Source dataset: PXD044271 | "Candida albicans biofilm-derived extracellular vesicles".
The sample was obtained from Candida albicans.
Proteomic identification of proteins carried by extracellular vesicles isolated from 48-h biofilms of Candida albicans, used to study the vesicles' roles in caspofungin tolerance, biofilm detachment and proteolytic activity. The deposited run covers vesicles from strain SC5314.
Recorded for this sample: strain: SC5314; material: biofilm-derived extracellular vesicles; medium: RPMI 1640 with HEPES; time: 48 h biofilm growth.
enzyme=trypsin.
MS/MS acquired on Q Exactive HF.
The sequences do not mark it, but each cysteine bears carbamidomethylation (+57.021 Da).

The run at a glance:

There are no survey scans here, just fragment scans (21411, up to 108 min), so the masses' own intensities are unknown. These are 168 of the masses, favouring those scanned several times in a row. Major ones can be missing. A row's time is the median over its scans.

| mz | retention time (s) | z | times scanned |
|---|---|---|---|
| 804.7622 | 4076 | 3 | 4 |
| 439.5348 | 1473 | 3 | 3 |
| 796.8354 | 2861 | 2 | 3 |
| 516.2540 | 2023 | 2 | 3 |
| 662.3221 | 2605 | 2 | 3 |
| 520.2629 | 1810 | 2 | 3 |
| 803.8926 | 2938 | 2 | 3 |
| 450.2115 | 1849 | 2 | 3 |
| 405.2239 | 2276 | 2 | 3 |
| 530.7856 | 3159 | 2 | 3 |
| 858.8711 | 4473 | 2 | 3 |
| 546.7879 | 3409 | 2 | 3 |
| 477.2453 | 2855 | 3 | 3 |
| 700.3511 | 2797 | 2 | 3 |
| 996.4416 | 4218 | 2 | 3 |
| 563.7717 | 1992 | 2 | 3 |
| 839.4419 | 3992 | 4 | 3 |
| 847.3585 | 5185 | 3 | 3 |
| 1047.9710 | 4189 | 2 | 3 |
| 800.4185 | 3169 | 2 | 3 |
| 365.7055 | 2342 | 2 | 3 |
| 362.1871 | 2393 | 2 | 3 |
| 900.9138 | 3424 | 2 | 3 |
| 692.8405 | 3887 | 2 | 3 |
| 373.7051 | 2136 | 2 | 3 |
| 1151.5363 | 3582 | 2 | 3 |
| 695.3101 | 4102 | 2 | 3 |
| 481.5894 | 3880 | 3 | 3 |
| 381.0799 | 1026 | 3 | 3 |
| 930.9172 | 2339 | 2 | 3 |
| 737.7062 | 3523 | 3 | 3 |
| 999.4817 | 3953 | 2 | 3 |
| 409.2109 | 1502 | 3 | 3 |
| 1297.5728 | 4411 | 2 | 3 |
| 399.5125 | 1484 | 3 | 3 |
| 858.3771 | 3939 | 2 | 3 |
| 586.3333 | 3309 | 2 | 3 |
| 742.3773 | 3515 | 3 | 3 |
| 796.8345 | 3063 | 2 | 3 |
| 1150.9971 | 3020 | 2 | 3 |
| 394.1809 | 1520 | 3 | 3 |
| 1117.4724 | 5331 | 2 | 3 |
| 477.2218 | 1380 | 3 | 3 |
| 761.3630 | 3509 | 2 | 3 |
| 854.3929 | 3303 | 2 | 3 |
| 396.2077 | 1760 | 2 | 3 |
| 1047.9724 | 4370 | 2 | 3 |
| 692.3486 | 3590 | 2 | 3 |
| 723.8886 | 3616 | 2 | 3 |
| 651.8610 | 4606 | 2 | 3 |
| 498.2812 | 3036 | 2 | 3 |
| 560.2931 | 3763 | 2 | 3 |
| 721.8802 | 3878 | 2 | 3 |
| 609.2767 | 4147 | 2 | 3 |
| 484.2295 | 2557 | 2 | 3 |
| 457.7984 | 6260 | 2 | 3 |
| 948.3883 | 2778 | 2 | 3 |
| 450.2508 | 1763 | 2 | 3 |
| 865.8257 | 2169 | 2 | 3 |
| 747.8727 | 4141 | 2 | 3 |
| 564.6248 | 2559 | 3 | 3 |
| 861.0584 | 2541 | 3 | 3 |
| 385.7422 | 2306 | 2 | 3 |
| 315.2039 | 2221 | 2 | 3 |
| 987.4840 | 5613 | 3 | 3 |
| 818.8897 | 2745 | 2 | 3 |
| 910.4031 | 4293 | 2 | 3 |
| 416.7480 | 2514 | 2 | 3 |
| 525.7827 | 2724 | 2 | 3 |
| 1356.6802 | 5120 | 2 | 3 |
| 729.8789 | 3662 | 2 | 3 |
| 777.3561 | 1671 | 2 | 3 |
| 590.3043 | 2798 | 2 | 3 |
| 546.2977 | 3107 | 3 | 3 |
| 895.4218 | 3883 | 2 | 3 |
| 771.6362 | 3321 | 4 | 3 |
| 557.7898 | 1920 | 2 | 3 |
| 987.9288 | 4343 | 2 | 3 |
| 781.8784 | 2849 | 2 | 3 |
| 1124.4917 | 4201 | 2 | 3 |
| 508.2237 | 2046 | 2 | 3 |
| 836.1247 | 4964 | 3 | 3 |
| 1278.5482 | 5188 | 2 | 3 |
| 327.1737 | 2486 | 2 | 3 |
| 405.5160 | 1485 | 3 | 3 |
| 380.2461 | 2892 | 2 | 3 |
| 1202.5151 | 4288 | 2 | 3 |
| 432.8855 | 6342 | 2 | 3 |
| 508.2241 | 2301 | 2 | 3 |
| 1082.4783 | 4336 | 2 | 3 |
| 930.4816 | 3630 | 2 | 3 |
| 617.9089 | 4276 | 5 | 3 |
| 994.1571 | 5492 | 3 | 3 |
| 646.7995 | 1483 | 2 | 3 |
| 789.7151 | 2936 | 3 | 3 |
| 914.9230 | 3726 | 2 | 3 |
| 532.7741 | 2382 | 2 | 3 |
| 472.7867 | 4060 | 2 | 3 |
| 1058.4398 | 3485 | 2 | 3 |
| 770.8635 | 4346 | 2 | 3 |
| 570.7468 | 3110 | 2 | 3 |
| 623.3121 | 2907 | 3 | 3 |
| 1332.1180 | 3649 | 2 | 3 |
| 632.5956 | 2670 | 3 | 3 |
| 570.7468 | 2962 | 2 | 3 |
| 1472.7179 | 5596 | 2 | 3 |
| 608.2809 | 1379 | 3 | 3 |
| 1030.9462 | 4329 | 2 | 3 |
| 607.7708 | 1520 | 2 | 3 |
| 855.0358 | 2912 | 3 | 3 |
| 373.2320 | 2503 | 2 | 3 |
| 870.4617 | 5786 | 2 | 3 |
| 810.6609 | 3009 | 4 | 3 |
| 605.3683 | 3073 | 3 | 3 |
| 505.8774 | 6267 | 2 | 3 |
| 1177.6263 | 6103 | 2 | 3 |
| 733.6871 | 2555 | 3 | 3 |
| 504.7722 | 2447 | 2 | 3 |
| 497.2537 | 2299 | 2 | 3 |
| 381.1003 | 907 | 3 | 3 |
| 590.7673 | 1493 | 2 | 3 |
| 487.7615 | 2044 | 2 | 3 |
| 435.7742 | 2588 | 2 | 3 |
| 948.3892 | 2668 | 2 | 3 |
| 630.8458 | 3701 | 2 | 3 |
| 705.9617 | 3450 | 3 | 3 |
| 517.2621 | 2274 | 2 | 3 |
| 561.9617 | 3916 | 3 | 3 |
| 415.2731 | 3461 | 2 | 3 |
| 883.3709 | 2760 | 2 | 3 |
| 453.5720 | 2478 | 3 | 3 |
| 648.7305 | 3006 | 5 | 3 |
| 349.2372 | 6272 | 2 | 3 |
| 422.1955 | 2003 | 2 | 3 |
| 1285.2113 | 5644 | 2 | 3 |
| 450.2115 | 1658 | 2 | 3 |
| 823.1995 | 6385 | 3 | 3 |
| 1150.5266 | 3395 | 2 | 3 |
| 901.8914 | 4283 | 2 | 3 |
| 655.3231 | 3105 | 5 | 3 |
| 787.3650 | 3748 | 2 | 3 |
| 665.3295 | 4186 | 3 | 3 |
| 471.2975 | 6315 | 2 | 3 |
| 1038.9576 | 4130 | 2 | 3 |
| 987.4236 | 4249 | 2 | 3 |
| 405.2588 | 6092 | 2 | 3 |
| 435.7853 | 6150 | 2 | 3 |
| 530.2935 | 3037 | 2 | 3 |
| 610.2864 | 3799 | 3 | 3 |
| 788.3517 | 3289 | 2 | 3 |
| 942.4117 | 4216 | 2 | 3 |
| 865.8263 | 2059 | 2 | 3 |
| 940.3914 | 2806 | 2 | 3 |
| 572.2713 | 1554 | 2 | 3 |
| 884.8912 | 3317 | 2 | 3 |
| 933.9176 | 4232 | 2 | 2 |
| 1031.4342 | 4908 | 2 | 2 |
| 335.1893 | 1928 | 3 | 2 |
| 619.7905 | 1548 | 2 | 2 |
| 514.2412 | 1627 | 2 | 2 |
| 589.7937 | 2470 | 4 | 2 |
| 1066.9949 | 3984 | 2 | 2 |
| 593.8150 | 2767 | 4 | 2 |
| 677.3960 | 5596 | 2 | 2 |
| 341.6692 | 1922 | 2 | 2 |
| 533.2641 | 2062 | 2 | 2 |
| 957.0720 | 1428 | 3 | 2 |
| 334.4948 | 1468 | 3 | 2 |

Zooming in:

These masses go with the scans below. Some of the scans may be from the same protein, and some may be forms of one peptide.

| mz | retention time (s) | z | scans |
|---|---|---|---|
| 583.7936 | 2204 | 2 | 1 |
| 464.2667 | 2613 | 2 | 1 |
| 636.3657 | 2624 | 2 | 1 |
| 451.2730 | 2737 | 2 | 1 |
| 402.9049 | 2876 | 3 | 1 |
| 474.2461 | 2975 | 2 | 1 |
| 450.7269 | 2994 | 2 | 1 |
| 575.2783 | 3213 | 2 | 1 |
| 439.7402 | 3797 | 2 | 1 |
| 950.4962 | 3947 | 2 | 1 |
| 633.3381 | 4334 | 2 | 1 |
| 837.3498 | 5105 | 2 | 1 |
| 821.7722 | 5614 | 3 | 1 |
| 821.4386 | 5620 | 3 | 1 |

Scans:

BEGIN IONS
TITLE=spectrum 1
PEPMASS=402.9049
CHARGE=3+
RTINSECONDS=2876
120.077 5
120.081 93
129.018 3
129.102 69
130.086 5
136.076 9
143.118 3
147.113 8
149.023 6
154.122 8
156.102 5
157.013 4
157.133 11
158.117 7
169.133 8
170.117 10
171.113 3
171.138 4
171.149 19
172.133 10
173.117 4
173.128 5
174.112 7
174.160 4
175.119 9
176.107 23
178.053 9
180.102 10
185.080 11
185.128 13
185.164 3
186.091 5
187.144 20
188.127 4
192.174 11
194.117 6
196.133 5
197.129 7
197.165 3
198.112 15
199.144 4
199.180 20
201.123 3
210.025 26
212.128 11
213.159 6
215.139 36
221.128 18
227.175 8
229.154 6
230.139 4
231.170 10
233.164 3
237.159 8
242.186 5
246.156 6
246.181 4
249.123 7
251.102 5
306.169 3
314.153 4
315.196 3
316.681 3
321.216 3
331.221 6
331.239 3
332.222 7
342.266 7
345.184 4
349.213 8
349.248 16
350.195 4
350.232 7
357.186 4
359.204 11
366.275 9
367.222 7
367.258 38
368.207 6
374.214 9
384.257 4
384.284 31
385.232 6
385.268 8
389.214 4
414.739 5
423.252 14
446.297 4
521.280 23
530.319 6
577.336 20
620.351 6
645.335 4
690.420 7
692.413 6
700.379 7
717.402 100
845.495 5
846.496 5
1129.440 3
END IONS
Explained peaks:
| m/z | ion |
|---|---|
| 175.119 | y_1 +R |
| 246.156 | y_2 +A |
| 374.214 | y_3 +Q |
| 521.280 | y_4 +F |
| 620.351 | y_5 +V |
| 717.402 | y_6 +P |
| 359.204 | y_6²⁺ |
| 845.495 | y_7 +K |
| 423.252 | y_7²⁺ |
| 530.319 | y_9²⁺ +TL |
| 249.123 | b_2 +FT |
| 357.186 | y_3-NH3 |
| 700.379 | y_6-NH3 |
| 414.739 | y_7-NH3²⁺ |
| 221.128 | a_2 |
| 120.081 | F immonium |
| 846.496 | y_7 M+1 |
Peptide matches:
1) FTLKPVFQAR (near certain, 99%)
From: Vacuolar transporter chaperone complex subunit 4 (VTC4, Q59PH5)

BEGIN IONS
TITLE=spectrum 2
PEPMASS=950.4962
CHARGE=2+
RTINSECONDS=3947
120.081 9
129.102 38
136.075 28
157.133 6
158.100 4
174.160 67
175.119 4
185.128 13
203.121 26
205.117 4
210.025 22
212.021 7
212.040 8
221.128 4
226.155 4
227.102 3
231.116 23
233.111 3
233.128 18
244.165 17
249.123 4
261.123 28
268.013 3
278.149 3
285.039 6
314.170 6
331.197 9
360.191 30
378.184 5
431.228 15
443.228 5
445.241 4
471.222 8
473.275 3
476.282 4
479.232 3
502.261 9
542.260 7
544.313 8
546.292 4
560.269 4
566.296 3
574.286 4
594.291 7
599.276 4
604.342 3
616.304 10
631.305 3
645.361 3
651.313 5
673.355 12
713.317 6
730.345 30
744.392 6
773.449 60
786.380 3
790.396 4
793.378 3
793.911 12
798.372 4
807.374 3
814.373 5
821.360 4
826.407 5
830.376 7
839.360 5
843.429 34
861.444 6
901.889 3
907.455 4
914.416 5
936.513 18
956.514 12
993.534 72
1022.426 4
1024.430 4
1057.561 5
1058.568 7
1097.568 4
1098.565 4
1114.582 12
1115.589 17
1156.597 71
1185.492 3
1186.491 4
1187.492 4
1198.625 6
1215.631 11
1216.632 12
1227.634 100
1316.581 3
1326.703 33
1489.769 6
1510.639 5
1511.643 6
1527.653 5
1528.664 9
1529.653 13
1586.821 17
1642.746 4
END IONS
Explained peaks:
| m/z | ion |
|---|---|
| 175.119 | y_1 +R |
| 476.282 | y_4 +STI |
| 773.449 | y_7 +PSL |
| 936.513 | y_8 +Y |
| 993.534 | y_9 +G |
| 1156.597 | y_10 +Y |
| 1227.634 | y_11 +A |
| 1326.703 | y_12 +V |
| 1489.769 | y_13 +Y |
| 1586.821 | y_14 +P |
| 793.911 | y_14²⁺ |
| 185.128 | b_2 +LA |
| 314.170 | b_3 +E |
| 574.286 | b_5 +PY |
| 673.355 | b_6 +V |
| 744.392 | b_7 +A |
| 907.455 | b_8 +Y |
| 157.133 | a_2 |
| 546.292 | a_5 |
| 645.361 | a_6 |
| 360.191 | int. PYV |
| 431.228 | int. PYVA |
| 594.291 | int. PYVAY |
| 651.313 | int. PYVAYG |
| 136.075 | Y immonium |
Peptide matches:
1) LAEPYVAYGYPSLSTIR (near certain, 99%)
From: Large ribosomal subunit protein uL30 (RPL7A, A0A1D8PDL6)

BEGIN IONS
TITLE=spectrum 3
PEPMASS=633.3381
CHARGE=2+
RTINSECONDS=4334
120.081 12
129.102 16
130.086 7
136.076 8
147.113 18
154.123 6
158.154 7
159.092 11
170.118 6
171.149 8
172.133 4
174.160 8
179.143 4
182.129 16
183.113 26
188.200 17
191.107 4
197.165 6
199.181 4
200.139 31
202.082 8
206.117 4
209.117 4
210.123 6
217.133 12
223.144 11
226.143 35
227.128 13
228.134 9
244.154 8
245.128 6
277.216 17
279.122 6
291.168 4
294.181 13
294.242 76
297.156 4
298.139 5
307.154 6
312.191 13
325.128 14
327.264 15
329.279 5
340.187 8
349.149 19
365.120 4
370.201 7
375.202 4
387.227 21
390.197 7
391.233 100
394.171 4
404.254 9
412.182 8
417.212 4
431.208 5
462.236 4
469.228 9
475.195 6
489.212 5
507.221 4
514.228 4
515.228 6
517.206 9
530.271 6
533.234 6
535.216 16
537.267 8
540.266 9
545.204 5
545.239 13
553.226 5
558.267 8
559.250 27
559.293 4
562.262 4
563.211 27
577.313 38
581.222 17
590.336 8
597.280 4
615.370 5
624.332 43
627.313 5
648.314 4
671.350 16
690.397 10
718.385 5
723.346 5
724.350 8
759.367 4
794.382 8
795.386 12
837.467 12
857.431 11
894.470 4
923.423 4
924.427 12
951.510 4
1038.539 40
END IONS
Explained peaks:
| m/z | ion |
|---|---|
| 147.113 | y_1 +K |
| 294.181 | y_2 +F |
| 391.233 | y_3 +P |
| 577.313 | y_4 +W |
| 690.397 | y_5 +L |
| 837.467 | y_6 +F |
| 951.510 | y_7 +N |
| 1038.539 | y_8 +S |
| 228.134 | b_2 +QV |
| 129.102 | y_1-H2O |
| 130.086 | y_1-NH3 |
| 210.123 | b_2-H2O |
| 297.156 | b_3-H2O |
| 298.139 | b_3-NH3 |
| 412.182 | b_4-NH3 |
| 558.267 | b_5-H2O |
| 559.250 | b_5-NH3 |
| 671.350 | b_6-H2O |
| 857.431 | b_7-H2O |
| 200.139 | a_2 |
| 624.332 | p-H2O²⁺ |
| 349.149 | int. SNF |
| 375.202 | int. NFL |
| 431.208 | int. WPF |
| 462.236 | int. SNFL |
| 120.081 | F immonium |
| 159.092 | W immonium |
Peptide matches:
1) QVSNFLWPFK (near certain, 99%)
From: Large ribosomal subunit protein uL30 (RPL7A, A0A1D8PDL6)

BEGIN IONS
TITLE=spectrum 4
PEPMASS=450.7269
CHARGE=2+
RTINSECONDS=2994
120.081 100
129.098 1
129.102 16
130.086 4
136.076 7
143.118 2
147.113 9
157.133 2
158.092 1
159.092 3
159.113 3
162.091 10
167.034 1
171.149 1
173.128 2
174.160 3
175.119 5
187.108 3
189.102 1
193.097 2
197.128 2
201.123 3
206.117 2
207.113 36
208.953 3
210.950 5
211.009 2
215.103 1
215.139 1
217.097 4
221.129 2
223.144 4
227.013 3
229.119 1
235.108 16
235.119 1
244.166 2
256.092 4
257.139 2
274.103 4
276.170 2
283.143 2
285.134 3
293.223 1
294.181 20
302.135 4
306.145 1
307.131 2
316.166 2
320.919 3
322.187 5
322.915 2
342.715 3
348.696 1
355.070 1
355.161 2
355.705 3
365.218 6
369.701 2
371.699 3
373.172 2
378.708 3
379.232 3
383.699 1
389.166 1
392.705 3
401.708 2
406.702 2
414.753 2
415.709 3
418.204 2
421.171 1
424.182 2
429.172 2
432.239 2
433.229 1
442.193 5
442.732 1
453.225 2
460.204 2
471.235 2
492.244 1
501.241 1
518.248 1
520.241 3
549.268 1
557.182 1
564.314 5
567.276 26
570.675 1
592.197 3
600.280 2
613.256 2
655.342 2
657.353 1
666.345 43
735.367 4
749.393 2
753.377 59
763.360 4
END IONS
Explained peaks:
| m/z | ion |
|---|---|
| 147.113 | y_1 +K |
| 294.181 | y_2 +F |
| 365.218 | y_3 +A |
| 567.276 | y_5 +DS |
| 666.345 | y_6 +V |
| 753.377 | y_7 +S |
| 235.108 | b_2 +FS |
| 129.102 | y_1-H2O |
| 130.086 | y_1-NH3 |
| 276.170 | y_2-H2O |
| 549.268 | y_5-H2O |
| 735.367 | y_7-H2O |
| 217.097 | b_2-H2O |
| 316.166 | b_3-H2O |
| 207.113 | a_2 |
| 159.113 | int. SV-CO |
| 187.108 | int. SV |
| 215.103 | int. VD |
| 256.092 | int. DSA-H2O |
| 274.103 | int. DSA |
| 302.135 | int. SVD |
| 306.145 | int. SAF |
| 373.172 | int. VDSA |
| 389.166 | int. SVDS |
| 421.171 | int. DSAF |
| 120.081 | F immonium |
Peptide matches:
1) FSVDSAFK (near certain, 98%)
From: ATP synthase F(0) complex subunit e, mitochondrial (CAALFM_C400330CA, A0A1D8PL02)

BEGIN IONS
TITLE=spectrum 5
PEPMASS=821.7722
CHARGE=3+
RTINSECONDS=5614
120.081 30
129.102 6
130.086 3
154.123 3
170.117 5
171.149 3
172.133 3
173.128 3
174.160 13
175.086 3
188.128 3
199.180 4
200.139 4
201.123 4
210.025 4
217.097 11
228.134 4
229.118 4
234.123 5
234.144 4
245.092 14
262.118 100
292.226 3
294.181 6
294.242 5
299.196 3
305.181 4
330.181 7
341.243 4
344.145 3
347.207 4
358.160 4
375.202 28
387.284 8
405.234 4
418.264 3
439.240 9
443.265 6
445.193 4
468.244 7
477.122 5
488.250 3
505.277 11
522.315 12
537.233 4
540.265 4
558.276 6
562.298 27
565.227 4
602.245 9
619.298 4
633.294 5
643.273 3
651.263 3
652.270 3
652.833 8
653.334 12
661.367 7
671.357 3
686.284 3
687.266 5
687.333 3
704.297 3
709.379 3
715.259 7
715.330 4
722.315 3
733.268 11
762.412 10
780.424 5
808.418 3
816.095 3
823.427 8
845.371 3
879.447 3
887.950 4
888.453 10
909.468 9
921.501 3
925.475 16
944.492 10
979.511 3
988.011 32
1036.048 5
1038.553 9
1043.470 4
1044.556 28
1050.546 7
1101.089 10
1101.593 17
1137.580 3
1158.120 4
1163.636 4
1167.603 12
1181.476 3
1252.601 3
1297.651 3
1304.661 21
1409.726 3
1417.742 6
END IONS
Explained peaks:
| m/z | ion |
|---|---|
| 294.181 | y_2 +FK |
| 505.277 | y_4 +PN |
| 562.298 | y_5 +G |
| 661.367 | y_6 +V |
| 762.412 | y_7 +T |
| 925.475 | y_8 +Y |
| 1038.553 | y_9 +I |
| 1167.603 | y_10 +E |
| 1304.661 | y_11 +H |
| 652.833 | y_11²⁺ |
| 1417.742 | y_12 +I |
| 709.379 | y_12²⁺ |
| 823.427 | y_14²⁺ +DL |
| 887.950 | y_15²⁺ +E |
| 944.492 | y_16²⁺ +I |
| 988.011 | y_17²⁺ +S |
| 1044.556 | y_18²⁺ +L |
| 1101.089 | y_19²⁺ +I |
| 1158.120 | y_20²⁺ +N |
| 262.118 | b_2 +FN |
| 375.202 | b_3 +I |
| 979.511 | b_17²⁺ |
| 129.102 | y_1-H2O |
| 130.086 | y_1-NH3 |
| 488.250 | y_4-NH3 |
| 879.447 | y_15-NH3²⁺ |
| 1036.048 | y_18-NH3²⁺ |
| 245.092 | b_2-NH3 |
| 234.123 | a_2 |
| 347.207 | a_3 |
| 173.128 | int. LS-CO |
| 200.139 | int. NI-CO |
| 201.123 | int. LS |
| 228.134 | int. NI |
| 229.118 | int. DL |
| 358.160 | int. IED |
| 445.193 | int. SIED |
| 120.081 | F immonium |
| 653.334 | y_11²⁺ M+1 |
| 888.453 | y_15²⁺ M+1 |
| 1101.593 | y_19²⁺ M+1 |
Peptide matches:
1) FNILSIEDLIHEIYTVGPNFK as its M+1 isotope (near certain, 99%)
From: Large ribosomal subunit protein uL30 (RPL7A, A0A1D8PDL6)

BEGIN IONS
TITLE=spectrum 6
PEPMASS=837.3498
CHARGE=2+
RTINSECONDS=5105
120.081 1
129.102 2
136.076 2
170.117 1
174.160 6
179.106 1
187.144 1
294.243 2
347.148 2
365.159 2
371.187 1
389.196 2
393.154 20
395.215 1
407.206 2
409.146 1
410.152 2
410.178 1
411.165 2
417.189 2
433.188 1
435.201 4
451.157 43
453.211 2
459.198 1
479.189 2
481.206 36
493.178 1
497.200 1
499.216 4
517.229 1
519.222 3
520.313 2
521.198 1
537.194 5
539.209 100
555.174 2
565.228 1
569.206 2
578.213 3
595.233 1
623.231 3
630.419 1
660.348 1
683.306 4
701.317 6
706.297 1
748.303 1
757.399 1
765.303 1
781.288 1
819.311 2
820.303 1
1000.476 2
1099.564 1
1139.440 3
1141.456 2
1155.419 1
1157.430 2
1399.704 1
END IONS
Explained peaks: none
Peptide matches: no reliable match

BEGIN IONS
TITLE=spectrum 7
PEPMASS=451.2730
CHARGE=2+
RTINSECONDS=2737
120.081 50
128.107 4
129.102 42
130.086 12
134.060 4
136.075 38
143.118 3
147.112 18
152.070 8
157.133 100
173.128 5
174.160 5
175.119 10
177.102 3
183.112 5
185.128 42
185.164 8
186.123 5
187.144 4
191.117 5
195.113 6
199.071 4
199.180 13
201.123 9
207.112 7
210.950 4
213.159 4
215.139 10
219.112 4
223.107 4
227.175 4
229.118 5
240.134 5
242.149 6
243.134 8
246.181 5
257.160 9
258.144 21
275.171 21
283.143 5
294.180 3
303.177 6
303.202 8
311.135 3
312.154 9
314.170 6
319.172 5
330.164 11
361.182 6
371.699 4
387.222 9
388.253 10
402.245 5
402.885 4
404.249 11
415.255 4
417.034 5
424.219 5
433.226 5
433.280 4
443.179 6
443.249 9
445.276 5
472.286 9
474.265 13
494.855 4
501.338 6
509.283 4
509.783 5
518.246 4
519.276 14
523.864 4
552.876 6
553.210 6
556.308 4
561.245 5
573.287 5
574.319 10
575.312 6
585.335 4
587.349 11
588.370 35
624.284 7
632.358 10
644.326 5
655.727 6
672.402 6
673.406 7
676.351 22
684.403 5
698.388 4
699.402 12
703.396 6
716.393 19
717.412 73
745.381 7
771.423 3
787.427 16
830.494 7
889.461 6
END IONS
Explained peaks:
| m/z | ion |
|---|---|
| 147.112 | y_1 +K |
| 275.171 | y_2 +Q |
| 388.253 | y_3 +I |
| 501.338 | y_4 +L |
| 588.370 | y_5 +S |
| 717.412 | y_6 +E |
| 830.494 | y_7 +L |
| 185.128 | b_2 +AL |
| 314.170 | b_3 +E |
| 129.102 | y_1-H2O |
| 130.086 | y_1-NH3 |
| 257.160 | y_2-H2O |
| 258.144 | y_2-NH3 |
| 699.402 | y_6-H2O |
| 157.133 | a_2 |
| 312.154 | int. LES-H2O |
| 330.164 | int. LES |
| 443.249 | int. LESL |
Peptide matches:
1) ALESLIQK (near certain, 99%)
From: ATP synthase F(0) complex subunit e, mitochondrial (CAALFM_C400330CA, A0A1D8PL02)

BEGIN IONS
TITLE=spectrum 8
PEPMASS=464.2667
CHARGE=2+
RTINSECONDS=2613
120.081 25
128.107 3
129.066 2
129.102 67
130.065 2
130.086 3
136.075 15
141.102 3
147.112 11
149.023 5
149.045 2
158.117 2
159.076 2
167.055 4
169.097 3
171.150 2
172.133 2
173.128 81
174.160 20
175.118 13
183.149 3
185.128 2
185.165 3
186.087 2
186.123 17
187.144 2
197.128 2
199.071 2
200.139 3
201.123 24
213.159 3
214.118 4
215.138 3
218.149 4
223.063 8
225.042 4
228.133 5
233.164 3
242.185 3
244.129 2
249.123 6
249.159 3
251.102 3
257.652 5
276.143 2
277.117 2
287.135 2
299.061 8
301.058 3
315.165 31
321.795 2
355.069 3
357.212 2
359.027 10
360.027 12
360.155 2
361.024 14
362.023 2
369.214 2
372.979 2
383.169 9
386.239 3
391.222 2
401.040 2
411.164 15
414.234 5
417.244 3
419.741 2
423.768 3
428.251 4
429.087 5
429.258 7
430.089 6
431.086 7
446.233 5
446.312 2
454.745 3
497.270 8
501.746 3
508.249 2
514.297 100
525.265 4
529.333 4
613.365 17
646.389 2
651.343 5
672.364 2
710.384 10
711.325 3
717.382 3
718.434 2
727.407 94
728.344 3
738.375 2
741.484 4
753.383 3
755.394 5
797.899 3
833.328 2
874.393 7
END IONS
Explained peaks:
| m/z | ion |
|---|---|
| 175.118 | y_1 +R |
| 417.244 | y_3 +IE |
| 514.297 | y_4 +P |
| 257.652 | y_4²⁺ |
| 613.365 | y_5 +V |
| 727.407 | y_6 +N |
| 201.123 | b_2 +SI |
| 315.165 | b_3 +N |
| 414.234 | b_4 +V |
| 287.135 | y_2-NH3 |
| 497.270 | y_4-NH3 |
| 710.384 | y_6-NH3 |
| 173.128 | a_2 |
| 386.239 | a_4 |
| 186.123 | int. NV-CO |
| 197.128 | int. VP |
| 200.139 | int. IN-CO |
| 214.118 | int. NV |
| 228.133 | int. IN |
Peptide matches:
1) SINVPIER (likely, 80%)
From: Tyrosine--tRNA ligase (TYS1, Q5AFB3), if the peptide is right

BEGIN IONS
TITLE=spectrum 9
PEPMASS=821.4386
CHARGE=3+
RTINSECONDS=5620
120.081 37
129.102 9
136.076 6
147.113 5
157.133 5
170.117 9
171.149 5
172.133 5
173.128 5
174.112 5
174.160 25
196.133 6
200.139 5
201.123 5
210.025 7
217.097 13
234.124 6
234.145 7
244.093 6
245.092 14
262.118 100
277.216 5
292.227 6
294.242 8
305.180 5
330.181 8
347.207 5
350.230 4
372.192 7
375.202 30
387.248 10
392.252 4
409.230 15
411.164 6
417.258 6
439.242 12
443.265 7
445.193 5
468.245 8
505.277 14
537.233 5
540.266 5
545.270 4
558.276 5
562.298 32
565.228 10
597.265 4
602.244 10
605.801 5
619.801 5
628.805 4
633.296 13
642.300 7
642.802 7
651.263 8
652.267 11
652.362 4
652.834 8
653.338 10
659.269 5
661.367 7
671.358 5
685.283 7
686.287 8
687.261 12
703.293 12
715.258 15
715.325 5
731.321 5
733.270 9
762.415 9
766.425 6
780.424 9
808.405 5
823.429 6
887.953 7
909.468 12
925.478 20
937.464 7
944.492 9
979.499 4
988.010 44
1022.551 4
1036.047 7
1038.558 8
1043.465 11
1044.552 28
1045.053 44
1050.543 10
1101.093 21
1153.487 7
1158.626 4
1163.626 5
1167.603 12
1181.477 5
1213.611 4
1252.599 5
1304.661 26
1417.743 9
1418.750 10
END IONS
Explained peaks:
| m/z | ion |
|---|---|
| 147.113 | y_1 +K |
| 505.277 | y_4 +PNF |
| 562.298 | y_5 +G |
| 661.367 | y_6 +V |
| 762.415 | y_7 +T |
| 925.478 | y_8 +Y |
| 1038.558 | y_9 +I |
| 1167.603 | y_10 +E |
| 1304.661 | y_11 +H |
| 652.834 | y_11²⁺ |
| 1417.743 | y_12 +I |
| 823.429 | y_14²⁺ +DL |
| 887.953 | y_15²⁺ +E |
| 944.492 | y_16²⁺ +I |
| 988.010 | y_17²⁺ +S |
| 1044.552 | y_18²⁺ +L |
| 1101.093 | y_19²⁺ +I |
| 262.118 | b_2 +FN |
| 375.202 | b_3 +I |
| 129.102 | y_1-H2O |
| 545.270 | y_5-NH3 |
| 1036.047 | y_18-NH3²⁺ |
| 245.092 | b_2-NH3 |
| 234.124 | a_2 |
| 347.207 | a_3 |
| 173.128 | int. LS-CO |
| 201.123 | int. LS |
| 445.193 | int. SIED |
| 120.081 | F immonium |
| 136.076 | Y immonium |
| 653.338 | y_11²⁺ M+1 |
| 1045.053 | y_18²⁺ M+1 |
| 1418.750 | y_12 M+1 |
Peptide matches:
1) FNILSIEDLIHEIYTVGPNFK (near certain, 99%)
From: Large ribosomal subunit protein uL30 (RPL7A, A0A1D8PDL6)

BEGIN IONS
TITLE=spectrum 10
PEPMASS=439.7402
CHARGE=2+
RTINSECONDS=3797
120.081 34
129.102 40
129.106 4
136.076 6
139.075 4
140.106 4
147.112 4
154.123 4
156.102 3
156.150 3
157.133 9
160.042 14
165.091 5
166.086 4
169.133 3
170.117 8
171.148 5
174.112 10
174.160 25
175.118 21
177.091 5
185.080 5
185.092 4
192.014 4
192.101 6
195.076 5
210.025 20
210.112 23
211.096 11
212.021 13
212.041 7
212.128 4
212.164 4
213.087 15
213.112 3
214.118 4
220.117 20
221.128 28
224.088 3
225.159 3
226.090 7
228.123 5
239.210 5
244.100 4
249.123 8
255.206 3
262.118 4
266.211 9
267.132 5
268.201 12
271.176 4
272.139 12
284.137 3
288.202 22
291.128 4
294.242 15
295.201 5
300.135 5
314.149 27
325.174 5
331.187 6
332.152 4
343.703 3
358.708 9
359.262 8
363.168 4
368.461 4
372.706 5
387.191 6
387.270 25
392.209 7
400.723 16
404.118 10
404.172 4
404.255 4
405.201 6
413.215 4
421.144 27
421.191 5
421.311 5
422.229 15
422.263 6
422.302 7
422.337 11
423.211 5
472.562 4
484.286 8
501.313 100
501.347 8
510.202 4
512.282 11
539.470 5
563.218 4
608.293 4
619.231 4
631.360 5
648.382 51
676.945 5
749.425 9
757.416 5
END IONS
Explained peaks:
| m/z | ion |
|---|---|
| 175.118 | y_1 +R |
| 288.202 | y_2 +L |
| 387.270 | y_3 +V |
| 501.313 | y_4 +N |
| 648.382 | y_5 +F |
| 749.425 | y_6 +T |
| 271.176 | y_2-NH3 |
| 484.286 | y_4-NH3 |
| 631.360 | y_5-NH3 |
| 213.087 | b_2-H2O |
| 363.168 | int. TFN |
| 120.081 | F immonium |
Peptide matches:
1) (ac)-STFNVLR (near certain, 99%)
From: ATP synthase F(0) complex subunit e, mitochondrial (CAALFM_C400330CA, A0A1D8PL02)

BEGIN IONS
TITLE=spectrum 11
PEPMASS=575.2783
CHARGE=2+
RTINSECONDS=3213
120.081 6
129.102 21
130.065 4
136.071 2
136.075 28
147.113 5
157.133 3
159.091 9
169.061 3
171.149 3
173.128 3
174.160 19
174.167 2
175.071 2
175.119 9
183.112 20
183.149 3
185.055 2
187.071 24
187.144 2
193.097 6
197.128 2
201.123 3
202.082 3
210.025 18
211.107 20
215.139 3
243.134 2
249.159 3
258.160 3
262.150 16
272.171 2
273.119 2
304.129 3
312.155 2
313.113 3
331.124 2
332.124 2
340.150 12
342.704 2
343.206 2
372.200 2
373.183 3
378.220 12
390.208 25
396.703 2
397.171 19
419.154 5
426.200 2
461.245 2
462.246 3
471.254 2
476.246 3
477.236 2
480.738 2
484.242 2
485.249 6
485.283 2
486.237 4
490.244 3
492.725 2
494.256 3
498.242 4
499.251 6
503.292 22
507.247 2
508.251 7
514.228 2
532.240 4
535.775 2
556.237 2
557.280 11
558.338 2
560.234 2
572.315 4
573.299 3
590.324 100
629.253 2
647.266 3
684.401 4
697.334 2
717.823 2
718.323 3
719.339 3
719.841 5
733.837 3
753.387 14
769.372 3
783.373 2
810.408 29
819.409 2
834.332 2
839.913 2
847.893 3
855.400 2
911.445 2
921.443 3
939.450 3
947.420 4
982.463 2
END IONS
Explained peaks:
| m/z | ion |
|---|---|
| 175.119 | y_1 +R |
| 262.150 | y_2 +S |
| 390.208 | y_3 +Q |
| 503.292 | y_4 +I |
| 590.324 | y_5 +S |
| 753.387 | y_6 +Y |
| 810.408 | y_7 +G |
| 939.450 | y_8 +E |
| 211.107 | b_2 +(pyro)-QV |
| 340.150 | b_3 +E |
| 397.171 | b_4 +G |
| 560.234 | b_5 +Y |
| 647.266 | b_6 +S |
| 372.200 | y_3-H2O |
| 373.183 | y_3-NH3 |
| 485.283 | y_4-H2O |
| 572.315 | y_5-H2O |
| 573.299 | y_5-NH3 |
| 396.703 | y_7-H2O²⁺ |
| 921.443 | y_8-H2O |
| 193.097 | b_2-H2O |
| 629.253 | b_6-H2O |
| 183.112 | a_2 |
| 312.155 | a_3 |
| 532.240 | a_5 |
| 169.061 | int. EG-H2O |
| 173.128 | int. SI-CO |
| 187.071 | int. EG |
| 201.123 | int. SI |
| 136.075 | Y immonium |
Peptide matches:
1) (pyro)-QVEGYSIQSR (near certain, 99%)
From: Proteasome subunit beta (PRE7, A0A1D8PLK1)

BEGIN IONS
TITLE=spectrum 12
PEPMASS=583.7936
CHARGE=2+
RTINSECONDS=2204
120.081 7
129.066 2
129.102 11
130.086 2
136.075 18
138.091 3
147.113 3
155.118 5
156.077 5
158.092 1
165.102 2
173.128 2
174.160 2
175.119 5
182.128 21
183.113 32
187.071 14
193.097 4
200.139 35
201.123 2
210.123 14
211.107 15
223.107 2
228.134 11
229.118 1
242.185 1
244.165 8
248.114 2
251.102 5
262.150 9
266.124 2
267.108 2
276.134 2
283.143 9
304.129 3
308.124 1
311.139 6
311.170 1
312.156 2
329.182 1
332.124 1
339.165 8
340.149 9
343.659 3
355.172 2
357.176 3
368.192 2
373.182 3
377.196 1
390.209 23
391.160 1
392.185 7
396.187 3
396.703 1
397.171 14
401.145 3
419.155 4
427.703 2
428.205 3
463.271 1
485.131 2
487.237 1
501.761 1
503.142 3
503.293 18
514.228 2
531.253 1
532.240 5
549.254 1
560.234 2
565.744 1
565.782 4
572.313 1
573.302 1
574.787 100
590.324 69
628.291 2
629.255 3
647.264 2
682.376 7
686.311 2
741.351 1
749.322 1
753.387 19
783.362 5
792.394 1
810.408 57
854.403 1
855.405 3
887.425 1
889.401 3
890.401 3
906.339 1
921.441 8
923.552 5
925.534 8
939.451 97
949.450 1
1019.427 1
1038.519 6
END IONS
Against scan 11, this peptide measures about 17.03 Da heavier. Recurring here: that scan's y_1, y_2, y_3, y_4, y_5, y_6, y_7 and y_8. Moved by the same mass: that scan's b_2 to 228.134, b_3 to 357.176.
Explained peaks:
| m/z | ion |
|---|---|
| 175.119 | y_1 +R |
| 262.150 | y_2 +S |
| 390.209 | y_3 +Q |
| 503.293 | y_4 +I |
| 590.324 | y_5 +S |
| 753.387 | y_6 +Y |
| 377.196 | y_6²⁺ |
| 810.408 | y_7 +G |
| 939.451 | y_8 +E |
| 1038.519 | y_9 +V |
| 228.134 | b_2 +QV |
| 357.176 | b_3 +E |
| 158.092 | y_1-NH3 |
| 373.182 | y_3-NH3 |
| 572.313 | y_5-H2O |
| 573.302 | y_5-NH3 |
| 368.192 | y_6-H2O²⁺ |
| 792.394 | y_7-H2O |
| 396.703 | y_7-H2O²⁺ |
| 921.441 | y_8-H2O |
| 210.123 | b_2-H2O |
| 211.107 | b_2-NH3 |
| 339.165 | b_3-H2O |
| 340.149 | b_3-NH3 |
| 396.187 | b_4-H2O |
| 397.171 | b_4-NH3 |
| 560.234 | b_5-NH3 |
| 647.264 | b_6-NH3 |
| 887.425 | b_8-H2O |
| 200.139 | a_2 |
| 329.182 | a_3 |
| 574.787 | p-H2O²⁺ |
| 173.128 | int. SI-CO |
| 183.113 | int. SI-H2O |
| 187.071 | int. EG |
| 201.123 | int. SI |
| 223.107 | int. YS-CO |
| 229.118 | int. VE |
| 251.102 | int. YS |
| 308.124 | int. GYS |
| 136.075 | Y immonium |
Peptide matches:
1) QVEGYSIQSR (near certain, 99%)
From: Proteasome subunit beta (PRE7, A0A1D8PLK1)

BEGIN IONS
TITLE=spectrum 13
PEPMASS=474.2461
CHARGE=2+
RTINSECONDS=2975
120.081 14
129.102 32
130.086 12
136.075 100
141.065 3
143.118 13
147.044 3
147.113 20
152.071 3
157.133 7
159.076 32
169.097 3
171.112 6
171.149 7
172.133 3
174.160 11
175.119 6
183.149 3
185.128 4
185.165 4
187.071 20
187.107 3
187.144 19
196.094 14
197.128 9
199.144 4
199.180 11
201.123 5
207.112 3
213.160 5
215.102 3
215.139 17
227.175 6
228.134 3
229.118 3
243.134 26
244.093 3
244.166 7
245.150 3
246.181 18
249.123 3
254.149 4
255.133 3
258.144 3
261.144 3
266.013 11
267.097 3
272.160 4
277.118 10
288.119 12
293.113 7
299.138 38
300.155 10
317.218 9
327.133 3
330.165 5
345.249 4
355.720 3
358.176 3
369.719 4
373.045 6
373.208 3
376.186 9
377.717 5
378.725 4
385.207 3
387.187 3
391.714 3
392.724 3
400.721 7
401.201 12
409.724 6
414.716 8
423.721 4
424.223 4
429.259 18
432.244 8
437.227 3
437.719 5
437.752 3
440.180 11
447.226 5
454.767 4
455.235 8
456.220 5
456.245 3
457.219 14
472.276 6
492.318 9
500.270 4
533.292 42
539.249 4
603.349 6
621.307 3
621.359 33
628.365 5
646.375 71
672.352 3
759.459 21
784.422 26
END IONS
Explained peaks:
| m/z | ion |
|---|---|
| 147.113 | y_1 +K |
| 246.181 | y_2 +V |
| 345.249 | y_3 +V |
| 492.318 | y_4 +F |
| 621.359 | y_5 +E |
| 784.422 | y_6 +Y |
| 327.133 | b_2 +YY |
| 129.102 | y_1-H2O |
| 130.086 | y_1-NH3 |
| 603.349 | y_5-H2O |
| 299.138 | a_2 |
| 358.176 | int. EFV-H2O |
| 376.186 | int. EFV |
| 440.180 | int. YEF |
| 539.249 | int. YEFV |
| 120.081 | F immonium |
| 136.075 | Y immonium |
Peptide matches:
1) YYEFVVK (very likely, 95%)
From: Tyrosine--tRNA ligase (TYS1, Q5AFB3)

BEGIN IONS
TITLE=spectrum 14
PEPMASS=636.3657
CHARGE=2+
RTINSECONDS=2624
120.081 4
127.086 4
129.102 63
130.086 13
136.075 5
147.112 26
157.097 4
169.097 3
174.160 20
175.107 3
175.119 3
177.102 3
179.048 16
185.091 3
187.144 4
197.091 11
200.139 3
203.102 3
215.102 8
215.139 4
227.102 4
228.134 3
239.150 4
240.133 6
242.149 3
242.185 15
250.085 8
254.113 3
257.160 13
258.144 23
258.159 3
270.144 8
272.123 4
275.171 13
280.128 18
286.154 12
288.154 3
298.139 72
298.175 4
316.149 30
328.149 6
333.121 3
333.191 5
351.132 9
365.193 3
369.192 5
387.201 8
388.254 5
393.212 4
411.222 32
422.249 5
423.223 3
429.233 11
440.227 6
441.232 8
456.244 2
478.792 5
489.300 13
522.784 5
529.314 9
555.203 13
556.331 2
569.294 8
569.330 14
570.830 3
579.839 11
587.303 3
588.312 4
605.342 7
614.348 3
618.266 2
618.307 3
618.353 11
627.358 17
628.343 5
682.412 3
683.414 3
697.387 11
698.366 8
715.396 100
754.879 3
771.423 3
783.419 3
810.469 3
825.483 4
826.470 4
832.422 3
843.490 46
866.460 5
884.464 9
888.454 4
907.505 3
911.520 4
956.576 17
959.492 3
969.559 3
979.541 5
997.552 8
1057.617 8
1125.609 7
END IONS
Explained peaks:
| m/z | ion |
|---|---|
| 147.112 | y_1 +K |
| 275.171 | y_2 +Q |
| 388.254 | y_3 +L |
| 489.300 | y_4 +T |
| 715.396 | y_6 +PE |
| 843.490 | y_7 +K |
| 422.249 | y_7²⁺ |
| 956.576 | y_8 +L |
| 478.792 | y_8²⁺ |
| 1057.617 | y_9 +T |
| 529.314 | y_9²⁺ |
| 579.839 | y_10²⁺ +T |
| 215.102 | b_2 +(ac)-AT |
| 316.149 | b_3 +T |
| 429.233 | b_4 +L |
| 783.419 | b_7 +KPE |
| 884.464 | b_8 +T |
| 997.552 | b_9 +L |
| 1125.609 | b_10 +Q |
| 129.102 | y_1-H2O |
| 130.086 | y_1-NH3 |
| 257.160 | y_2-H2O |
| 258.144 | y_2-NH3 |
| 697.387 | y_6-H2O |
| 698.366 | y_6-NH3 |
| 825.483 | y_7-H2O |
| 826.470 | y_7-NH3 |
| 570.830 | y_10-H2O²⁺ |
| 197.091 | b_2-H2O |
| 298.139 | b_3-H2O |
| 411.222 | b_4-H2O |
| 866.460 | b_8-H2O |
| 979.541 | b_9-H2O |
| 288.154 | a_3 |
| 969.559 | a_9 |
| 627.358 | p-H2O²⁺ |
| 175.107 | int. TT-CO |
| 185.091 | int. TT-H2O |
| 187.144 | int. TL-CO |
| 203.102 | int. TT |
| 215.139 | int. TL |
| 227.102 | int. PE |
| 242.149 | int. LQ |
| 242.185 | int. LK |
| 328.149 | int. PET |
| 441.232 | int. PETL |
| 456.244 | int. KPET |
| 569.294 | int. PETLQ |
Peptide matches:
1) (ac)-ATTLKPETLQK (near certain, 99%)
From: Large ribosomal subunit protein uL30 (RPL7A, A0A1D8PDL6)

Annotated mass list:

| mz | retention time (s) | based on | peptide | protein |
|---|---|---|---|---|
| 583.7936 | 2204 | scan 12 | QVEGYSIQSR | PRE7 |
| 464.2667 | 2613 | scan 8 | SINVPIER (uncertain) | TYS1, if the peptide is right |
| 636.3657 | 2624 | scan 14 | (ac)-ATTLKPETLQK | RPL7A |
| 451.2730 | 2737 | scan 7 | ALESLIQK | ATP synthase F(0) complex subunit e, mitochondrial (A0A1D8PL02) |
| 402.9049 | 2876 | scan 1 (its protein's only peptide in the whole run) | FTLKPVFQAR | VTC4 (rests on one peptide) |
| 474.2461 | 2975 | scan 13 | YYEFVVK | TYS1 |
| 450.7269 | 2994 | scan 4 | FSVDSAFK | ATP synthase F(0) complex subunit e, mitochondrial (A0A1D8PL02) |
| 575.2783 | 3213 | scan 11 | (pyro)-QVEGYSIQSR | PRE7 |
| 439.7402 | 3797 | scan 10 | (ac)-STFNVLR | ATP synthase F(0) complex subunit e, mitochondrial (A0A1D8PL02) |
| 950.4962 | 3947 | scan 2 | LAEPYVAYGYPSLSTIR | RPL7A |
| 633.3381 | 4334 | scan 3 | QVSNFLWPFK | RPL7A |
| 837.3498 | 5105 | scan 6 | unknown | - |
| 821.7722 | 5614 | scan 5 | FNILSIEDLIHEIYTVGPNFK as its M+1 isotope | RPL7A |
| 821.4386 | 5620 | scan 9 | FNILSIEDLIHEIYTVGPNFK | RPL7A |

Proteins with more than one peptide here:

- Scans 2, 3, 5, 9 and 14: 4 peptides of Large ribosomal subunit protein uL30 (RPL7A, A0A1D8PDL6). These scans cover residues 2-12, 127-143 and 174-204 of its 241 residues.
- Scans 4, 7 and 10: 3 peptides of ATP synthase F(0) complex subunit e, mitochondrial (CAALFM_C400330CA, A0A1D8PL02). These scans cover residues 2-8, 24-31 and 84-91 of its 93 residues.